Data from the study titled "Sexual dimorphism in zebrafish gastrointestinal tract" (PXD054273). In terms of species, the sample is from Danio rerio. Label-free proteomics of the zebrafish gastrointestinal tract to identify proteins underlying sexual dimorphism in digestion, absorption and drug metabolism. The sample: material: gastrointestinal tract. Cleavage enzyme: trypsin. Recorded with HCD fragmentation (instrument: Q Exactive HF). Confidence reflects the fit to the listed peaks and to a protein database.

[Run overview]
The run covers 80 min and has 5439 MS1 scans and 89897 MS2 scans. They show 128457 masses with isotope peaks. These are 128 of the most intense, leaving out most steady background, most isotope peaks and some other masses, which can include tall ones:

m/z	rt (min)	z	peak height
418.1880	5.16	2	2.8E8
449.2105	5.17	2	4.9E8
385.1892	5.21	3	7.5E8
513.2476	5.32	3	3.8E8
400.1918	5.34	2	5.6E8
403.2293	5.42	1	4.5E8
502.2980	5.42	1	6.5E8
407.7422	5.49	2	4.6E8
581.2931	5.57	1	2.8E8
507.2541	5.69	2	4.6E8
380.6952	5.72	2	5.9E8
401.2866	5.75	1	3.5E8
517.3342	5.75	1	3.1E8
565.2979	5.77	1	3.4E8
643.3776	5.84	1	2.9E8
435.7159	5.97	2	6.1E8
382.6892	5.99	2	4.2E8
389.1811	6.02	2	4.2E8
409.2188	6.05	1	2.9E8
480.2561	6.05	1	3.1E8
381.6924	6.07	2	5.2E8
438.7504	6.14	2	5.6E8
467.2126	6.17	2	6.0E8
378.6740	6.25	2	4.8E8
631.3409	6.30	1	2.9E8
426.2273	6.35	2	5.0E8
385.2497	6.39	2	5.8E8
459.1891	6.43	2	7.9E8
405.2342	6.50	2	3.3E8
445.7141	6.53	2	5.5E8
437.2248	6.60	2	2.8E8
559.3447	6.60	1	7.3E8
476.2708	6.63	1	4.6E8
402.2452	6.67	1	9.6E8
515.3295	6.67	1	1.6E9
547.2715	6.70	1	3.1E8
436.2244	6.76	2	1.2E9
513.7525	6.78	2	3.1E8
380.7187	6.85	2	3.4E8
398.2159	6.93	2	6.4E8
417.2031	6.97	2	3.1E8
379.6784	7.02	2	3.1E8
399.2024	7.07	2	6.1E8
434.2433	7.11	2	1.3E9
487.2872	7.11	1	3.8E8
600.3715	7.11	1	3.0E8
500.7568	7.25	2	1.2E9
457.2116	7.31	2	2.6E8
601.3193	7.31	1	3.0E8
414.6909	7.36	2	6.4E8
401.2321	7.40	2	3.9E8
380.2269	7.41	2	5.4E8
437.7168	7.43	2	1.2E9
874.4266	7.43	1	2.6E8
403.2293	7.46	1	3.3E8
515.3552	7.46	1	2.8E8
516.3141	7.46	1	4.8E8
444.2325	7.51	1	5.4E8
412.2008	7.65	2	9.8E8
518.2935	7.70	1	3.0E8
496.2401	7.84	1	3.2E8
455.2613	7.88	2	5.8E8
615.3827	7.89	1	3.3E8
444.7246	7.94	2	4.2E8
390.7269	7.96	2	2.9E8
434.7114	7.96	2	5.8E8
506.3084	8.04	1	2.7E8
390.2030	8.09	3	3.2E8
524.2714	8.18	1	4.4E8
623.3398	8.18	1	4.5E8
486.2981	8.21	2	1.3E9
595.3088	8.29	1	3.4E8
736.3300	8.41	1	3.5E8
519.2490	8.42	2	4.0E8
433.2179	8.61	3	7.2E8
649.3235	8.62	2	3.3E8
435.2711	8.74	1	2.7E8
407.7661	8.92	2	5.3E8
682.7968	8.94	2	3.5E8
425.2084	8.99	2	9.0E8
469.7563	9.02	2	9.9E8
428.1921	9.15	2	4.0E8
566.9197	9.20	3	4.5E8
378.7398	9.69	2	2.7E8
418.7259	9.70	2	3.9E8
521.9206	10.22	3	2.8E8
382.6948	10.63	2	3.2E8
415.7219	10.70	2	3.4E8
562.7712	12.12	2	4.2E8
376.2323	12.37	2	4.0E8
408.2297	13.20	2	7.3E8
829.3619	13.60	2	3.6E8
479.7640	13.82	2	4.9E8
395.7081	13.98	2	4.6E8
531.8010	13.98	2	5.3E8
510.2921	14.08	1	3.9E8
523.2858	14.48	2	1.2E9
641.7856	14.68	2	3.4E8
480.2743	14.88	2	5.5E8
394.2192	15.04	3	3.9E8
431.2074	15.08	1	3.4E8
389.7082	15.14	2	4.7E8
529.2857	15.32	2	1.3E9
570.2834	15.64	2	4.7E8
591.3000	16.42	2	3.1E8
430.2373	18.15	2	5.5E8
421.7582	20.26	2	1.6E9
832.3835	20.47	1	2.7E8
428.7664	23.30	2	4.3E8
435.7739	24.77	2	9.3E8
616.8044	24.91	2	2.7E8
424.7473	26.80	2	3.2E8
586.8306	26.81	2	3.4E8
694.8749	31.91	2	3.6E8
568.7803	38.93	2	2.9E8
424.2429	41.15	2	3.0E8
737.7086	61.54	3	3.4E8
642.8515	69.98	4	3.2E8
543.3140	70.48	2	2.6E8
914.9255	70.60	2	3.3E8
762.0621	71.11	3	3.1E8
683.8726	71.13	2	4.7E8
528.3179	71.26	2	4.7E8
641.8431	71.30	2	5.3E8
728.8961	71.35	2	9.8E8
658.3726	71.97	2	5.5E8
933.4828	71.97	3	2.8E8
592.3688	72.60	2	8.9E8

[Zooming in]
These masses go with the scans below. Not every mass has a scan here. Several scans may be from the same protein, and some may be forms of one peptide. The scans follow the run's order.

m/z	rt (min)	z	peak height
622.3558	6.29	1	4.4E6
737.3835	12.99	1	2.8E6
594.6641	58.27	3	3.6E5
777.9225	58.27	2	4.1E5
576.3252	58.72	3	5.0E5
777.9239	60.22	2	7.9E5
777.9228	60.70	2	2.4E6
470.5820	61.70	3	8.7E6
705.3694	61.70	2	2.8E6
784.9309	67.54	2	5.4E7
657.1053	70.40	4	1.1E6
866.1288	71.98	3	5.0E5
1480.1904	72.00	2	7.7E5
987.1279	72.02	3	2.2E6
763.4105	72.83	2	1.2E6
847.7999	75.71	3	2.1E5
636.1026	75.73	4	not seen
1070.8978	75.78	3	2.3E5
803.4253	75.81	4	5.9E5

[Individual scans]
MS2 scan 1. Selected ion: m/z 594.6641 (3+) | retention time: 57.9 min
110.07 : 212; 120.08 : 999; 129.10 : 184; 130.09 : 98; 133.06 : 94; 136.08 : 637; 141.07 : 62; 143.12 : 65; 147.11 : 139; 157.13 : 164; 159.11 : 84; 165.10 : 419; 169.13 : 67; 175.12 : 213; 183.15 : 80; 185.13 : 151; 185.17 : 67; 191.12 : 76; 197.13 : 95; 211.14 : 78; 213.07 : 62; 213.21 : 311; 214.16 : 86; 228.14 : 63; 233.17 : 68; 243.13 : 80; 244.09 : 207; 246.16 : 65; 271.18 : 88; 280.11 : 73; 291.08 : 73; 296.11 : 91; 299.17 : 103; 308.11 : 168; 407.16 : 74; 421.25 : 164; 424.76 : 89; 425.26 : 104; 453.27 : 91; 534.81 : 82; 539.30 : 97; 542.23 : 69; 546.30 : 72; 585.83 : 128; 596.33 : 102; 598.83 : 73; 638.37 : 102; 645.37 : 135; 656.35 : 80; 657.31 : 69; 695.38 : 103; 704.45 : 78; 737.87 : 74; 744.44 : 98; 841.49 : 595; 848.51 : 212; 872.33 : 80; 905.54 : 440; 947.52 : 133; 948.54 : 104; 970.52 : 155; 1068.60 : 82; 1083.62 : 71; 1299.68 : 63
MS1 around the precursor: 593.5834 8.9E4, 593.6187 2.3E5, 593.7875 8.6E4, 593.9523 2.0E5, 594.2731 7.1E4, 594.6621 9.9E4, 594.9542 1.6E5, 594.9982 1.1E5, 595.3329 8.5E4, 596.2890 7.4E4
Peptide call: IAGGLASELEPVVD[+57.0215]KAR - very low; IAGGLASELEPVVDK[+57.0215]AR - very low
Protein: Apolipoprotein A-II (apoa2, B3DFP9), if the peptide is right
Ion assignments (first sequence): 157.13 a2, 175.12 y1, 185.13 b2, 214.16 a3, 228.14 int GGL, 246.16 y2, 271.18 a4, 299.17 b4, 421.25 y7++, 546.30 y4, 645.37 y5, 744.44 y6, 841.49 y7, 970.52 y8, 1083.62 y9, 1299.68 y11

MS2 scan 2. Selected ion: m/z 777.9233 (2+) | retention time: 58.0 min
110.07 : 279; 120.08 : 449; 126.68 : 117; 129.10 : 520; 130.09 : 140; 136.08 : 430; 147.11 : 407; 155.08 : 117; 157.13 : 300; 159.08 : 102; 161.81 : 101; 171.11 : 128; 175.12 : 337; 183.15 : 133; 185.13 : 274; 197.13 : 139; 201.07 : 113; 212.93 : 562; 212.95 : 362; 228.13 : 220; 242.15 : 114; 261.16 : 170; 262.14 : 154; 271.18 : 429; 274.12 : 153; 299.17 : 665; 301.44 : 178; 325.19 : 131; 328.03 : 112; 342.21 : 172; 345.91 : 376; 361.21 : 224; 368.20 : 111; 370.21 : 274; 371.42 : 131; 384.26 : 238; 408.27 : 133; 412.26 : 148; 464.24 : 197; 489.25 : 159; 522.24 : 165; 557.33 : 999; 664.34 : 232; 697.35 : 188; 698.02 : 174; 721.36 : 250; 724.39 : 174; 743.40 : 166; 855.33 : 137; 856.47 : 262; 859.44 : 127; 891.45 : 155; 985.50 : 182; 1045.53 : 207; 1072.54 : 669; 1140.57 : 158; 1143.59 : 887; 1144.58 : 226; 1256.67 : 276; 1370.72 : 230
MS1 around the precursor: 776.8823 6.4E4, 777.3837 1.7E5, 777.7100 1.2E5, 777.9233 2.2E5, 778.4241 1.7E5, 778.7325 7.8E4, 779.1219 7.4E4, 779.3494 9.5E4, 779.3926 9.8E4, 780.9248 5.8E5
Peptide call: IAGGLASELE[+57.0215]PVVDK - fairly high
Protein: Apolipoprotein A-II (apoa2, B3DFP9)
Ion assignments: 129.10 y1-H2O, 130.09 y1-NH3, 147.11 y1, 157.13 a2, 185.13 b2, 228.13 int GGL, 242.15 b3, 262.14 y2, 271.18 a4, 299.17 b4, 361.21 y3, 384.26 a5, 412.26 b5, 557.33 y5, 743.40 y6, 856.47 y7, 985.50 y8, 1072.54 y9, 1143.59 y10, 1256.67 y11, 1370.72 y13

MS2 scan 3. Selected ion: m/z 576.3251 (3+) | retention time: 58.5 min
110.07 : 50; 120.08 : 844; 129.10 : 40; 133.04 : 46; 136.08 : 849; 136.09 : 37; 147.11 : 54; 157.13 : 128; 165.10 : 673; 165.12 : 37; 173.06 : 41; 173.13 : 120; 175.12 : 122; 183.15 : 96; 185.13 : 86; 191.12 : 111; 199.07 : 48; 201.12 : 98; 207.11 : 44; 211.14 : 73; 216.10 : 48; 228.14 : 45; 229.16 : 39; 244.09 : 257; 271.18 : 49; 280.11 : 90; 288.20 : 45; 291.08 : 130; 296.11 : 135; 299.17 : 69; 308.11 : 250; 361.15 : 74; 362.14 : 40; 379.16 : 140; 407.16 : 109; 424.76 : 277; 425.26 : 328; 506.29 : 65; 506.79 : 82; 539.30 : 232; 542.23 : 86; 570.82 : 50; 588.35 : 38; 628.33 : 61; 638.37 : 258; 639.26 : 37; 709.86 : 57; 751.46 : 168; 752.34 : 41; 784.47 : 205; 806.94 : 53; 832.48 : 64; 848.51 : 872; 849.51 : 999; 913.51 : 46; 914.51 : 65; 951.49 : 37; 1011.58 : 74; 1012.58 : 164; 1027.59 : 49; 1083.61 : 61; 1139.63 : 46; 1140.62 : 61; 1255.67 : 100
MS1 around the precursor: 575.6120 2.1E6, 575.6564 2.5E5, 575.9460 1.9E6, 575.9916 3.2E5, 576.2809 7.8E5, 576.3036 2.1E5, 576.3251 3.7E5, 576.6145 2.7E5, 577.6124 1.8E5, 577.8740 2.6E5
Peptide call: IAGGLASELEPVVDKAR selected as M+2 - medium
Protein: Apolipoprotein A-II (apoa2, B3DFP9), if the peptide is right
Ion assignments: 157.13 a2, 175.12 y1, 185.13 b2, 271.18 a4, 299.17 b4, 588.35 y5, 784.47 y7, 913.51 y8, 914.51 y8 isotope

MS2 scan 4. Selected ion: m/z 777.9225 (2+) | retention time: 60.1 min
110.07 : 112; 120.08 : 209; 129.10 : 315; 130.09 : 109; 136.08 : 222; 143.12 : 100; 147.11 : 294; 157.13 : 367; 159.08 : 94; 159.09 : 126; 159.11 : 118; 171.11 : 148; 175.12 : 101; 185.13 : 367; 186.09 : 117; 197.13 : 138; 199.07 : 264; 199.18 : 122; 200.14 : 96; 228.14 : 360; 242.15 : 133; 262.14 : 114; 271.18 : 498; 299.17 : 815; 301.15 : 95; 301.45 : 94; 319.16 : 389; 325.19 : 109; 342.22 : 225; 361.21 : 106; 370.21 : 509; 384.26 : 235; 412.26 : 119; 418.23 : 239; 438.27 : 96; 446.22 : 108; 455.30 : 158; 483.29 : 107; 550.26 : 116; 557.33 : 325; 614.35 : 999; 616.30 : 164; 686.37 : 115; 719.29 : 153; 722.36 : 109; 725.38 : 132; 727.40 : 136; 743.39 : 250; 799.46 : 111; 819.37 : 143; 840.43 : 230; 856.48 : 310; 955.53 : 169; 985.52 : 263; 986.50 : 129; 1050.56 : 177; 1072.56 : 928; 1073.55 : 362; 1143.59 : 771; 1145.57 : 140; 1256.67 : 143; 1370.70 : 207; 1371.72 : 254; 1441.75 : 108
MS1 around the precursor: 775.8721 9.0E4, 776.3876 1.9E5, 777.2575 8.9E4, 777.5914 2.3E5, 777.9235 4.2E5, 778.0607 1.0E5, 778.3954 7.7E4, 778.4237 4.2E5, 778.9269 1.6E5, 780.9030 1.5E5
The same precursor as scan 2, but 2 min later. A modification may sit on another residue here, which would move the fragments between the two sites. Shared peaks include scan 2's y1, y6, y7, y8, y9, y10, y11 and y13.
Peptide call: IAGGLASELEPVVD[+57.0215]K - medium
Protein: Apolipoprotein A-II (apoa2, B3DFP9), if the peptide is right
Ion assignments: 129.10 y1-H2O, 130.09 y1-NH3, 143.12 int GL-CO, 147.11 y1, 157.13 a2, 159.08 int AS, 171.11 int GL, 185.13 b2, 186.09 int AGG, 197.13 int PV, 228.14 int GGL, 242.15 b3, 271.18 a4, 299.17 b4, 301.15 y2-H2O, 319.16 y2, 384.26 a5, 412.26 b5, 418.23 y3, 455.30 a6, 483.29 b6, 614.35 y5, 725.38 y6-H2O, 743.39 y6, 856.48 y7, 985.52 y8, 1072.56 y9, 1143.59 y10, 1256.67 y11, 1370.70 y13, 1371.72 y13 isotope, 1441.75 y14

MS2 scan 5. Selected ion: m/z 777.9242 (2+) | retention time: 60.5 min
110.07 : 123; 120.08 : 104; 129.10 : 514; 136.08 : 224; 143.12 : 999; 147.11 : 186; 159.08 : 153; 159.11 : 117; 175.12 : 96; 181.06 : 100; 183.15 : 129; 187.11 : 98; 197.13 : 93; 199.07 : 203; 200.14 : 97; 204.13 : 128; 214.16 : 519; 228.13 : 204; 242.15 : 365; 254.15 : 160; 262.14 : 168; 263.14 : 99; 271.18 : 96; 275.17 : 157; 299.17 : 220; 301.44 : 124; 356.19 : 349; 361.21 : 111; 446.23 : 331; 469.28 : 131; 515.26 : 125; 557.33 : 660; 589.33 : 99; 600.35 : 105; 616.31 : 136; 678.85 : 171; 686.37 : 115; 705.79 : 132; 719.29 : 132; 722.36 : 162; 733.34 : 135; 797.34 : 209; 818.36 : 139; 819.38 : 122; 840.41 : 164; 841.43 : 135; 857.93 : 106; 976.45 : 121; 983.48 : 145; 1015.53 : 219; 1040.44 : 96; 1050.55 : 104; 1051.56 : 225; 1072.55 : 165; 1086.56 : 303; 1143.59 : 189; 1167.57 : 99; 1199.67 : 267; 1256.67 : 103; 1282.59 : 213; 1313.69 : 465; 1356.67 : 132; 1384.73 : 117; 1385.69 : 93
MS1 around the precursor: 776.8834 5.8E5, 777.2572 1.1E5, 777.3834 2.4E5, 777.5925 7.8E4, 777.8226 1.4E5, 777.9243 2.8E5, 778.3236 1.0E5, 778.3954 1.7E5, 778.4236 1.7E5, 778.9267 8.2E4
Same precursor as scan 2, but 3 min later. A modification may sit on another residue here, which would move the fragments between the two sites. The peaks in common include that scan's y1, y2, y3 and y5.
Peptide call: [+57.0215]-IAGGLASELEPVVDK - fairly high
Protein: Apolipoprotein A-II (apoa2, B3DFP9)
Ion assignments: 129.10 y1-H2O, 143.12 a1, 147.11 y1, 159.08 int AS, 197.13 int PV, 214.16 a2, 228.13 int GGL, 242.15 b2, 262.14 y2, 271.18 a3, 299.17 b3, 356.19 b4, 361.21 y3, 469.28 b5, 557.33 y5, 686.37 y6, 1015.53 y9, 1086.56 y10, 1199.67 y11, 1256.67 y12, 1313.69 y13, 1384.73 y14

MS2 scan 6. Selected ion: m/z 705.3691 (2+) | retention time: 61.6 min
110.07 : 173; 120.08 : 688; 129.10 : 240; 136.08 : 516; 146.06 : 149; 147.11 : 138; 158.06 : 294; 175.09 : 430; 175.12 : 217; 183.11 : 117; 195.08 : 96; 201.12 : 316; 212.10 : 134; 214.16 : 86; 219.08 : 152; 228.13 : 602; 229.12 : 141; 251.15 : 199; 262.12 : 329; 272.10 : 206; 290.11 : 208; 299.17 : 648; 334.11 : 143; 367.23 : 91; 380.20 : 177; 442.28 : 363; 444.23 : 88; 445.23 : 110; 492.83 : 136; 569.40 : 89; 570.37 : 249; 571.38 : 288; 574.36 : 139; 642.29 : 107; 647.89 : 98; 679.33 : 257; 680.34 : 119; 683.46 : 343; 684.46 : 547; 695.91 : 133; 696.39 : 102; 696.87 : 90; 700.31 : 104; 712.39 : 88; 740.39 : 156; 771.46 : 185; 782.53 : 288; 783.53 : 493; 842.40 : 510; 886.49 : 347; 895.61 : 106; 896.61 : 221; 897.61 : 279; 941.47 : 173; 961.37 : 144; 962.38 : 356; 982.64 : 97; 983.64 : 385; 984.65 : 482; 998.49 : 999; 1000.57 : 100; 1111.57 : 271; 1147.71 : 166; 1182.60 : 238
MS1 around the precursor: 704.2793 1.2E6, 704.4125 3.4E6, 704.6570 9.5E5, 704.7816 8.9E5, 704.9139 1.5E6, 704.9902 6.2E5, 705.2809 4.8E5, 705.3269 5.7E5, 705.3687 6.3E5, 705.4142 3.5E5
Peptide call: LNALGVYGHYFR - high
Protein: Apolipoprotein A-II (apoa2, B3DFP9)
Ion assignments: 110.07 H immonium, 120.08 F immonium, 136.08 Y immonium, 175.12 y1, 228.13 b2, 299.17 b3, 679.33 y5, 842.40 y6, 941.47 y7, 998.49 y8, 1111.57 y9, 1182.60 y10

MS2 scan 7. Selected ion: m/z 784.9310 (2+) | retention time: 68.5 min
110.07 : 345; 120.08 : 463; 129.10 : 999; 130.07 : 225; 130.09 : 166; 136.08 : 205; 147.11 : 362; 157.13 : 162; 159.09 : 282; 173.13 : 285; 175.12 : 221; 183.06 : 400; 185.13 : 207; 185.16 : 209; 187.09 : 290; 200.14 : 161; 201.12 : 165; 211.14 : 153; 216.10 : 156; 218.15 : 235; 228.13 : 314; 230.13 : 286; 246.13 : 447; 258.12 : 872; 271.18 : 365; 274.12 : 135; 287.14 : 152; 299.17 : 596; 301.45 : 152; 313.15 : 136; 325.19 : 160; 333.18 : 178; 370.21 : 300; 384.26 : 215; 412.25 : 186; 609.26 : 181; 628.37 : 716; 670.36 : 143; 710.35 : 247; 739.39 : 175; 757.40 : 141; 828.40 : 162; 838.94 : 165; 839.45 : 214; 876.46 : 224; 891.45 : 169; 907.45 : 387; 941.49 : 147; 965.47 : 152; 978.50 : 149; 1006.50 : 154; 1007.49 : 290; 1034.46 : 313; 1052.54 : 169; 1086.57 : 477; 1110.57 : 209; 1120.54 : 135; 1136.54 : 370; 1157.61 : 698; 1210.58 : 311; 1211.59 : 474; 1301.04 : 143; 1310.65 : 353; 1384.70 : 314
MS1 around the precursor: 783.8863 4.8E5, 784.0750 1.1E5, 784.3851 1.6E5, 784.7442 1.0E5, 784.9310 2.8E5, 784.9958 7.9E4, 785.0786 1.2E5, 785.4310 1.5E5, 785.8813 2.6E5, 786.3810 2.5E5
Relative to scan 2, the neutral mass is about 14.02 Da heavier. Recurring here: that scan's b2, b4 and b5. Shifted by that mass: that scan's y9 to 1086.57 (y10 here), y10 to 1157.61 (y11 here).
Peptide call: IAGGLASELEPVVDKA - high
Protein: Apolipoprotein A-II (apoa2, B3DFP9)
Ion assignments: 157.13 a2, 185.13 b2, 200.14 y2-H2O, 201.12 y2-NH3, 218.15 y2, 228.13 int GGL, 271.18 a4, 299.17 b4, 333.18 y3, 384.26 a5, 412.25 b5, 628.37 y6, 941.49 b10, 1086.57 y10, 1157.61 y11

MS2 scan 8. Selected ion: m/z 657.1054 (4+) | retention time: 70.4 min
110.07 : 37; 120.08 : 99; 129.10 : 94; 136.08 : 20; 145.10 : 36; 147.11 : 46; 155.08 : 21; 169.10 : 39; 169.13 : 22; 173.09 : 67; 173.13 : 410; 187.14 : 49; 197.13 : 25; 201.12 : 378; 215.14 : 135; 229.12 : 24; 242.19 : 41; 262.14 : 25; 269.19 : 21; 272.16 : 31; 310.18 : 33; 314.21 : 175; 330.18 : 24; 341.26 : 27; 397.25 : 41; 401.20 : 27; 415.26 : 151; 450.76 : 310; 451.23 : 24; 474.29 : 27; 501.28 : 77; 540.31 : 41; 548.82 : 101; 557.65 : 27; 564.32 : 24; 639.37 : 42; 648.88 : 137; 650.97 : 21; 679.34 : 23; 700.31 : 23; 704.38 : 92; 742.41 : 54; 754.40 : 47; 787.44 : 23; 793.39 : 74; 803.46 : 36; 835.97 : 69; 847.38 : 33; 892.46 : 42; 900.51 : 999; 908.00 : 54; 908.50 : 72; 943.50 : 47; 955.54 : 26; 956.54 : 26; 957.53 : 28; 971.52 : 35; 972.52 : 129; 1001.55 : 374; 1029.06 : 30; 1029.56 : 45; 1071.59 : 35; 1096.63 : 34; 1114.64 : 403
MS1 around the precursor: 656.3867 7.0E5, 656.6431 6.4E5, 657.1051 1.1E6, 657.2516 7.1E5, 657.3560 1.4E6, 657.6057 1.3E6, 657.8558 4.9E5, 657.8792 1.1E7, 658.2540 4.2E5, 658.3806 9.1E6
Peptide call: TAVEPALEGSPTAGSLKDVVEELK[+57.0215]K - very low; TAVEPALEGSPTAGSLKD[+57.0215]VVEELKK - very low; TAVEPALEGSPTAGSLK[+57.0215]DVVEELKK - very low; TAVEPALEGSPTAGSLKDVVEE[+57.0215]LKK - very low
Protein: Apolipoprotein A-II (apoa2, B3DFP9), if the peptide is right
Ion assignments (first sequence): 129.10 y1-H2O, 145.10 a2, 147.11 y1, 155.08 b2-H2O, 173.09 b2, 272.16 b3, 401.20 b4, 557.65 y15+++, 564.32 y9-NH3++, 742.41 y21+++, 787.44 y14++, 835.97 y15++, 908.00 y17++, 908.50 y17++ isotope, 972.52 y18++, 1029.06 y19++, 1029.56 y19++ isotope

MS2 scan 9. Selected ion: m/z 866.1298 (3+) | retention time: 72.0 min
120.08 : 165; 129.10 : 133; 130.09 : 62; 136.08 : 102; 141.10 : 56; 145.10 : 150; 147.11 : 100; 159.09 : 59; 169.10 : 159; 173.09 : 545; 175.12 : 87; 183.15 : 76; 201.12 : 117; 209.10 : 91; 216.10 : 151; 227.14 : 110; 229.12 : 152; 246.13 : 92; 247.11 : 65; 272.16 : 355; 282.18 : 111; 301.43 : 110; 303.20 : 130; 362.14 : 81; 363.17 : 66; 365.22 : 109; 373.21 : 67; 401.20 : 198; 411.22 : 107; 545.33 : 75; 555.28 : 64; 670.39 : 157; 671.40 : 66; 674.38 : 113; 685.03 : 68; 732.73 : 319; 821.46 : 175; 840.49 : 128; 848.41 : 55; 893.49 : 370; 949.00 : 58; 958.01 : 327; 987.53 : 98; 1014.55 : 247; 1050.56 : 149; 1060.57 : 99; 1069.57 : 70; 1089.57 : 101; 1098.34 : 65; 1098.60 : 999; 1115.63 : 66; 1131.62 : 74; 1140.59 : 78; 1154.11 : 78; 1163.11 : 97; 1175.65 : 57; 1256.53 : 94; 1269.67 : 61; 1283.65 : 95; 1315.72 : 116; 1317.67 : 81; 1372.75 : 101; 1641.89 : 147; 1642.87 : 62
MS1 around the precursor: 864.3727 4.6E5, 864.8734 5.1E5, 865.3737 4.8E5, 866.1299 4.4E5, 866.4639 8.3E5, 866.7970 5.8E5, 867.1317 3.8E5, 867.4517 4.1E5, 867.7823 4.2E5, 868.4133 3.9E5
Peptide call: TAVEPALEGSPTAGSLKDVVEELK[+27.9949]K - fairly high
Protein: Apolipoprotein A-II (apoa2, B3DFP9)
Ion assignments: 129.10 y1-H2O, 130.09 y1-NH3, 141.10 int PA-CO, 145.10 a2, 147.11 y1, 169.10 int PA, 173.09 b2, 201.12 int SL, 216.10 int AGS, 229.12 int VE, 272.16 b3, 282.18 int PAL, 303.20 y2, 373.21 a4, 401.20 b4, 411.22 int EPAL, 545.33 y4, 555.28 int PALEGS, 674.38 y5, 821.46 y15++, 893.49 y17++, 949.00 y18-H2O++, 958.01 y18++, 987.53 y8, 1014.55 y19++, 1089.57 y21-H2O++, 1098.60 y21++, 1115.63 y9, 1154.11 y22-H2O++, 1163.11 y22++, 1372.75 y12, 1641.89 y15

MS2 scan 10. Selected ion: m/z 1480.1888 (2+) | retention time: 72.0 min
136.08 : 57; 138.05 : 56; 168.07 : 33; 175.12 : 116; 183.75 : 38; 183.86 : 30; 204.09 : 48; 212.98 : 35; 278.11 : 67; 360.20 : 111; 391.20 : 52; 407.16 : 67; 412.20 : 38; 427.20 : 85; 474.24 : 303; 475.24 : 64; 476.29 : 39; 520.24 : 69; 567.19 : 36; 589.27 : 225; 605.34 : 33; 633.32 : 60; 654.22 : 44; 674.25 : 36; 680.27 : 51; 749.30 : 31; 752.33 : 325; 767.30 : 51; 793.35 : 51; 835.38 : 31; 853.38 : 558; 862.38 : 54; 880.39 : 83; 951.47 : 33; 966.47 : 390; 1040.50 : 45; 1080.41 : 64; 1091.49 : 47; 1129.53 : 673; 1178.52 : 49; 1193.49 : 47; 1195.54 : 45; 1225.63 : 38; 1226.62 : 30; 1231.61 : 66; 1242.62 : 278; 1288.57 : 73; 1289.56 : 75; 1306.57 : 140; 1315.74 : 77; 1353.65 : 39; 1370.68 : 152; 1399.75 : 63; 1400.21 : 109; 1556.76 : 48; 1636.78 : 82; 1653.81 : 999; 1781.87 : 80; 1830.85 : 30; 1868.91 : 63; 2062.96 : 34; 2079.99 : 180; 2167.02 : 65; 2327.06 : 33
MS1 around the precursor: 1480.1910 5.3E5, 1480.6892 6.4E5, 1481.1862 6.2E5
Peptide call: IIGGYEC[+57.0215]SPNSQPWQIYLTYDNGQR - high
Protein: Zgc:92590 isoform X1 (zgc:92590, A0AC58HGA1)
Ion assignments: 136.08 Y immonium, 175.12 y1, 278.11 int GGY, 360.20 y3, 391.20 int IGGY, 407.16 int GGYE, 412.20 int QPW, 427.20 int PNSQ, 474.24 y4, 589.27 y5, 605.34 a6, 633.32 b6, 752.33 y6, 793.35 b7, 835.38 y7-H2O, 853.38 y7, 862.38 b8-H2O, 880.39 b8, 966.47 y8, 1040.50 y17++, 1091.49 b10, 1129.53 y9, 1178.52 b11, 1242.62 y10, 1288.57 b12-H2O, 1289.56 b12-NH3, 1306.57 b12, 1353.65 y11-NH3, 1370.68 y11, 1556.76 y12, 1636.78 y13-NH3, 1653.81 y13, 1781.87 y14, 1830.85 b16, 1868.91 y15, 2062.96 y17-NH3, 2079.99 y17, 2167.02 y18, 2327.06 y19

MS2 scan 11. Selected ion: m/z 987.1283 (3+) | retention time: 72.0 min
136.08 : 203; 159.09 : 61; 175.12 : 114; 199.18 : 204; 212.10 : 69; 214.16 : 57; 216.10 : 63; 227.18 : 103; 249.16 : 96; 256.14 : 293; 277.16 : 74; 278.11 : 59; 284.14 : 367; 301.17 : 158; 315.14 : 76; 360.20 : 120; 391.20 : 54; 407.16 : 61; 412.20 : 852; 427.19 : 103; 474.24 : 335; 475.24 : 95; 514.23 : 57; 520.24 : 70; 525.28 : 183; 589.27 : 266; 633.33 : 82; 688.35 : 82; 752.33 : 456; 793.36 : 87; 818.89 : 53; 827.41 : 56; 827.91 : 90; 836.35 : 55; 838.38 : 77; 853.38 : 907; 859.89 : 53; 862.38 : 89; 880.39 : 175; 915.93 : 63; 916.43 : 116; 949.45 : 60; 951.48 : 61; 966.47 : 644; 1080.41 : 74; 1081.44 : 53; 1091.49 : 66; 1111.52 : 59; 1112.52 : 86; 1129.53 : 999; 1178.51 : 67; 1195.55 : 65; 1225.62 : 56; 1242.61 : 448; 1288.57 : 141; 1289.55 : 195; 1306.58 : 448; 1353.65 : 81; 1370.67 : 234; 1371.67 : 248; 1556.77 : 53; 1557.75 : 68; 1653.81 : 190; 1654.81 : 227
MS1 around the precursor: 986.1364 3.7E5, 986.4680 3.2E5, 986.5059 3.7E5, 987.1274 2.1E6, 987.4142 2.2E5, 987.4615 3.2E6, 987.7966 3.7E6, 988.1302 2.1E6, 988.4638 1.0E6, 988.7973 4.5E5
The same neutral mass as scan 10, at another charge and at about the same time. Recurring here: scan 10's y5, y6, y7, y8, y9, y10, y11 and y13.
Peptide call: IIGGYEC[+57.0215]SPNSQPWQIYLTYDNGQR - high
Protein: Zgc:92590 isoform X1 (zgc:92590, A0AC58HGA1)
Ion assignments: 136.08 Y immonium, 159.09 W immonium, 175.12 y1, 199.18 a2, 212.10 int PN, 216.10 int SQ, 227.18 b2, 249.16 int IY-CO, 256.14 int PW-CO, 277.16 int IY, 278.11 int GGY, 284.14 int PW, 315.14 int WQ, 360.20 y3, 391.20 int IGGY, 407.16 int GGYE, 412.20 int QPW, 427.19 y7++, 474.24 y4, 525.28 int PWQI, 589.27 y5, 633.33 b6, 688.35 int PWQIY, 752.33 y6, 793.36 b7, 818.89 y13-NH3++, 827.41 y13++, 827.91 y13++ isotope, 836.35 y7-NH3, 853.38 y7, 862.38 b8-H2O, 880.39 b8, 966.47 y8, 1091.49 b10, 1111.52 y9-H2O, 1129.53 y9, 1178.51 b11, 1242.61 y10, 1288.57 b12-H2O, 1289.55 b12-NH3, 1306.58 b12, 1353.65 y11-NH3, 1370.67 y11, 1371.67 y11 isotope, 1653.81 y13, 1654.81 y13 isotope

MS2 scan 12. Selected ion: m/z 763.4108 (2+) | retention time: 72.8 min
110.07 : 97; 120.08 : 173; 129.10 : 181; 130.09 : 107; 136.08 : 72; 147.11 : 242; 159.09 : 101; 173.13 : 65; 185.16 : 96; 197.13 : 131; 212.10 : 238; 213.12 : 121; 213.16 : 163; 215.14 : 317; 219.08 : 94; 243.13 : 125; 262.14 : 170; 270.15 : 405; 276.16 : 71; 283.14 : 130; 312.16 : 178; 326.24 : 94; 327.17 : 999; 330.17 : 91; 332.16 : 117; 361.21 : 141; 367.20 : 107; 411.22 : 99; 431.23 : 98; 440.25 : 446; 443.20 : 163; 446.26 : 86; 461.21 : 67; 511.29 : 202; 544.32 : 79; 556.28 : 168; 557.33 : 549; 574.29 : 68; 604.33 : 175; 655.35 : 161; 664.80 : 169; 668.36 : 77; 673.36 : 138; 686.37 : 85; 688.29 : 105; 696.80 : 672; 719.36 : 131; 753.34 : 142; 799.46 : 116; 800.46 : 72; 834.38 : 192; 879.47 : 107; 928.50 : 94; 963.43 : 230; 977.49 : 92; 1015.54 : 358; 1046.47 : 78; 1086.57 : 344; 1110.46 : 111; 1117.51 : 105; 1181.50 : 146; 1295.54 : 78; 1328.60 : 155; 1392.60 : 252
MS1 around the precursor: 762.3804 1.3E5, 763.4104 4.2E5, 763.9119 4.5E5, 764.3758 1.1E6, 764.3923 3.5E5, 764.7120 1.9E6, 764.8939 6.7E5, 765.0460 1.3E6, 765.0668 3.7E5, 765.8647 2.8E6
Compared with scan 2, this peptide measures about 29.03 Da lighter. Recurring here: that scan's y1, y2, y3 and y5. Moved by the same mass: that scan's b3 to 213.12 (b2 here), b4 to 270.15 (b3 here).
Peptide call: [+27.9949]-IAGGLASELEPVVDK - fairly high
Protein: Apolipoprotein A-II (apoa2, B3DFP9)
Ion assignments: 129.10 y1-H2O, 130.09 y1-NH3, 147.11 y1, 213.12 b2, 262.14 y2, 270.15 b3, 312.16 int SEL-H2O, 327.17 b4, 330.17 int SEL, 361.21 y3, 411.22 int PVVD, 440.25 b5, 511.29 b6, 557.33 y5, 668.36 y6-H2O, 686.37 y6, 799.46 y7, 928.50 y8, 1015.54 y9, 1086.57 y10

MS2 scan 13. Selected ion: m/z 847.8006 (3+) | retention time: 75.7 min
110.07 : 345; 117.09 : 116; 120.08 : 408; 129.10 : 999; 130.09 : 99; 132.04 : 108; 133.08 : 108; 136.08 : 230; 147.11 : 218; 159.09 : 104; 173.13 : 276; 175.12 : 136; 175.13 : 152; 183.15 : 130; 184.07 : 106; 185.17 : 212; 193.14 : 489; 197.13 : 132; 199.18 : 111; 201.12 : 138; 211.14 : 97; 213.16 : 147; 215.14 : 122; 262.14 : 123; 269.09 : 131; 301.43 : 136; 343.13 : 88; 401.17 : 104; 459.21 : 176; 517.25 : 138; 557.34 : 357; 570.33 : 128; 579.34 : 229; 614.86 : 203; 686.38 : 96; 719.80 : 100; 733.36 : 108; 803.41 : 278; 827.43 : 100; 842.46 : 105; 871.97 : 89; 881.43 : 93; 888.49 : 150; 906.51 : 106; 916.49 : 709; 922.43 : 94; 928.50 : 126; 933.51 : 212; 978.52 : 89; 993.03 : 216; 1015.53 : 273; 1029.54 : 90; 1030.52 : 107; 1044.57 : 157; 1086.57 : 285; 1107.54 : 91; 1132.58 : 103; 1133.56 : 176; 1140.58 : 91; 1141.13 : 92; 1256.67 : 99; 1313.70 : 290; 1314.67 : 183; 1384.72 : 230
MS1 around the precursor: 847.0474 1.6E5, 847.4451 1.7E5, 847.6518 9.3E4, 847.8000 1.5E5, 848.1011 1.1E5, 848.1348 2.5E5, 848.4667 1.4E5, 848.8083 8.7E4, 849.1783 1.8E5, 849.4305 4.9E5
Relative to scan 5, this peptide measures about 986.55 Da heavier. The peaks in common include that scan's y2, y5, y6, y9, y10, y12, y13 and y14.
Peptide call: SPRVESFIKIAGGLASELEPVVDK - high
Protein: Apolipoprotein A-II (apoa2, B3DFP9)
Ion assignments: 120.08 F immonium, 129.10 y1-H2O, 130.09 y1-NH3, 147.11 y1, 262.14 y2, 557.34 y5, 570.33 b10-H2O++, 579.34 b10++, 614.86 b11++, 686.38 y6, 803.41 b7, 871.97 b17++, 916.49 b8, 928.50 y8, 993.03 b19++, 1015.53 y9, 1044.57 b9, 1086.57 y10, 1256.67 y12, 1313.70 y13, 1384.72 y14

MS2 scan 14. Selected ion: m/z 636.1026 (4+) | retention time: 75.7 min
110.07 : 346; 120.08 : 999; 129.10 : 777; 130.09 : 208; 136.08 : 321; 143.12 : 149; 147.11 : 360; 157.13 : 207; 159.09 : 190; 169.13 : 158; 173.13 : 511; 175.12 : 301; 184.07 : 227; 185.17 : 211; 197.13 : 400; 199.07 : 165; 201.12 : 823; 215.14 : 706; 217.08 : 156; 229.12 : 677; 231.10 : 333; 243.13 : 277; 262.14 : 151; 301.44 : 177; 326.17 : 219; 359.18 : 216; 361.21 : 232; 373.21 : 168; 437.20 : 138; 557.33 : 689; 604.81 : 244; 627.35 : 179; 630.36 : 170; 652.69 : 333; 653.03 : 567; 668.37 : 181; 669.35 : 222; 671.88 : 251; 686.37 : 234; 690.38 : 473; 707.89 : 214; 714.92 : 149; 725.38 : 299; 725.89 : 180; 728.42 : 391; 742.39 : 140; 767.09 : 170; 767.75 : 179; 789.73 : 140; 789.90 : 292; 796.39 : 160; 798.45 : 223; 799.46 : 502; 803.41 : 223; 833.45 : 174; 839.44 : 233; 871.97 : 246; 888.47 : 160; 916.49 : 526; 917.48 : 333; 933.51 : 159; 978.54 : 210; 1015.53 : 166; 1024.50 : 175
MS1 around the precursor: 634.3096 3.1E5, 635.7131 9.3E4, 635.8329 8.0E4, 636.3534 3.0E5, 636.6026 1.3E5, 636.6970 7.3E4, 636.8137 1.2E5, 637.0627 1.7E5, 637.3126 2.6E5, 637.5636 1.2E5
The same neutral mass as scan 13, at another charge and at about the same time. The peaks in common include that scan's b7, b8, b17++, y1, y2, y5, y6 and y9.
Peptide call: SPRVESFIKIAGGLASELEPVVDK - fairly high
Protein: Apolipoprotein A-II (apoa2, B3DFP9)
Ion assignments: 120.08 F immonium, 129.10 y1-H2O, 130.09 y1-NH3, 147.11 y1, 262.14 y2, 326.17 int EPV, 361.21 y3, 557.33 y5, 668.37 y6-H2O, 669.35 y6-NH3, 671.88 b13++, 686.37 y6, 728.42 b14++, 798.45 b16-H2O++, 799.46 y7, 803.41 b7, 871.97 b17++, 916.49 b8, 978.54 y19-NH3++, 1015.53 y9

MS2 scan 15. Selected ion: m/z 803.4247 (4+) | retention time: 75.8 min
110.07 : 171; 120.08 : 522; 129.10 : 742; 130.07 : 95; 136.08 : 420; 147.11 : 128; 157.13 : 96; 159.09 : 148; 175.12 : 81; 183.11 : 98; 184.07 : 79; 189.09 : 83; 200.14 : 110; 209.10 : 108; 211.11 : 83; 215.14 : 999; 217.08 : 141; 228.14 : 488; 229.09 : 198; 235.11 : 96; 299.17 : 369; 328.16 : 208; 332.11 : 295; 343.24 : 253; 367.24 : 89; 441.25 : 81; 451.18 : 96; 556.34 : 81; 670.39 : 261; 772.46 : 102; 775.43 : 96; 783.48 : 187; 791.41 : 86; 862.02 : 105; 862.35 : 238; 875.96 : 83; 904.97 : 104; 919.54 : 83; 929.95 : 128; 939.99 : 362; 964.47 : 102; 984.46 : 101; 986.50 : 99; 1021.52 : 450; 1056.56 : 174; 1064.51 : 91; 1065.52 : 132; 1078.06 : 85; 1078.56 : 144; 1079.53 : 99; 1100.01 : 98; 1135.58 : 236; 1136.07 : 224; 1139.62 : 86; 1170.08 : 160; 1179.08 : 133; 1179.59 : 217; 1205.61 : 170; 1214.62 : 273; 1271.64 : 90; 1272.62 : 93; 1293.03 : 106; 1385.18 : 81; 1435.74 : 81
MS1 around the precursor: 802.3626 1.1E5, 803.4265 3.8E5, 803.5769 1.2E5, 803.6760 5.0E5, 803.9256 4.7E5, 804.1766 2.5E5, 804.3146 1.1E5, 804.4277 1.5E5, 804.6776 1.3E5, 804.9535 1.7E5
Peptide call: LNALGVYGHYFRPYVGAYLDSAINNVKPV - high
Protein: Apolipoprotein A-II (apoa2, B3DFP9)
Ion assignments: 110.07 H immonium, 120.08 F immonium, 136.08 Y immonium, 200.14 a2, 211.11 b2-NH3, 215.14 y2, 228.14 b2, 229.09 int NN, 235.11 int AY, 299.17 b3, 328.16 int NNV, 343.24 y3, 441.25 int INNV, 556.34 y5, 670.39 y6, 783.48 y7, 875.96 b15++, 939.99 b17++, 1021.52 b18++, 1056.56 y10, 1078.06 b19++, 1078.56 b19++ isotope, 1135.58 b20++, 1170.08 b21-H2O++, 1179.08 b21++, 1179.59 b21++ isotope, 1205.61 b22-H2O++, 1214.62 b22++, 1385.18 b25++

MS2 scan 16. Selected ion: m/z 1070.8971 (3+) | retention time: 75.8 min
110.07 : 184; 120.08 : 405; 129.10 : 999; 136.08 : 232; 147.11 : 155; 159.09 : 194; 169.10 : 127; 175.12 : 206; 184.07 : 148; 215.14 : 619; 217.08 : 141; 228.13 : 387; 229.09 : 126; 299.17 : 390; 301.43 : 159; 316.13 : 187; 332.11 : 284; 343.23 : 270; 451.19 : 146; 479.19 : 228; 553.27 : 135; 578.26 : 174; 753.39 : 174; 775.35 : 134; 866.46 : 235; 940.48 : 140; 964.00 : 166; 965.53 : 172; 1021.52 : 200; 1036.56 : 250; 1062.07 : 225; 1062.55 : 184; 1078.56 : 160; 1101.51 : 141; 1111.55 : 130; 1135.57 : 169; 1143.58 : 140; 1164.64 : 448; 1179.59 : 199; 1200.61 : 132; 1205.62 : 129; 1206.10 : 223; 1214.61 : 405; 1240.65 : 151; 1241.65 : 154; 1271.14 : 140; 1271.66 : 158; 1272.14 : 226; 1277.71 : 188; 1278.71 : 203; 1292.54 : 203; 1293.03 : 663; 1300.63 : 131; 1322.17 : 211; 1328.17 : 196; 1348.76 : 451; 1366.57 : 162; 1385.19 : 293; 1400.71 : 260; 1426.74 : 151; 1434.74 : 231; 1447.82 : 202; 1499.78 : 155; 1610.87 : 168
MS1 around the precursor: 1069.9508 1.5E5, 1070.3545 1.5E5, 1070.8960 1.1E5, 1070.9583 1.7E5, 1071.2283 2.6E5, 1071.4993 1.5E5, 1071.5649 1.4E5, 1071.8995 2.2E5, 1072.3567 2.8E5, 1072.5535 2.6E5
The same neutral mass as scan 15, in a different charge state and at about the same time. Recurring here: scan 15's b2, b3, b18++, b20++, b22++, b25++, y2 and y3.
Peptide call: LNALGVYGHYFRPYVGAYLDSAINNVKPV - high
Protein: Apolipoprotein A-II (apoa2, B3DFP9)
Ion assignments: 110.07 H immonium, 120.08 F immonium, 136.08 Y immonium, 215.14 y2, 228.13 b2, 299.17 b3, 343.23 y3, 1021.52 b18++, 1062.07 y19++, 1135.57 b20++, 1143.58 y20++, 1205.62 b22-H2O++, 1206.10 b22-NH3++, 1214.61 b22++, 1240.65 y22++, 1271.14 b23++, 1322.17 y23++, 1328.17 b24++, 1385.19 b25++, 1434.74 b26++

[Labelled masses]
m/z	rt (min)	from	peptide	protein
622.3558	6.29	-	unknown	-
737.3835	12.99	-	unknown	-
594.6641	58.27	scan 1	IAGGLASELEPVVD[+57.0215]KAR (only a guess)	apoa2, if the peptide is right
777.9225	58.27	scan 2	IAGGLASELE[+57.0215]PVVDK	apoa2
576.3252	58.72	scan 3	IAGGLASELEPVVDKAR selected as M+2 (uncertain)	apoa2, if the peptide is right
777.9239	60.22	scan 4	IAGGLASELEPVVD[+57.0215]K (uncertain)	apoa2, if the peptide is right
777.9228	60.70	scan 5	[+57.0215]-IAGGLASELEPVVDK	apoa2
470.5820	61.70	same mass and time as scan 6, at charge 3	LNALGVYGHYFR	apoa2
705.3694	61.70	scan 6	LNALGVYGHYFR	apoa2
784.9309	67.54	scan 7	IAGGLASELEPVVDKA	apoa2
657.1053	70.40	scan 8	TAVEPALEGSPTAGSLKDVVEELK[+57.0215]K (only a guess)	apoa2, if the peptide is right
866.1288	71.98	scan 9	TAVEPALEGSPTAGSLKDVVEELK[+27.9949]K	apoa2
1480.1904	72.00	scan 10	IIGGYEC[+57.0215]SPNSQPWQIYLTYDNGQR	Zgc:92590 isoform X1 (A0AC58HGA1)
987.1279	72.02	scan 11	IIGGYEC[+57.0215]SPNSQPWQIYLTYDNGQR	Zgc:92590 isoform X1 (A0AC58HGA1)
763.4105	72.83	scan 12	[+27.9949]-IAGGLASELEPVVDK	apoa2
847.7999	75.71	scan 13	SPRVESFIKIAGGLASELEPVVDK	apoa2
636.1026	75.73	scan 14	SPRVESFIKIAGGLASELEPVVDK	apoa2
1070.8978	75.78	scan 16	LNALGVYGHYFRPYVGAYLDSAINNVKPV	apoa2
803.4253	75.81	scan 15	LNALGVYGHYFRPYVGAYLDSAINNVKPV	apoa2

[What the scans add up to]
- Scans 2, 5, 6, 7, 9, 12, 13, 14, 15 and 16: 6 peptides of Apolipoprotein A-II (apoa2, B3DFP9). These scans cover residues 53-102 and 104-132 of its 141 residues. Scans 1, 3, 4 and 8 may belong here too.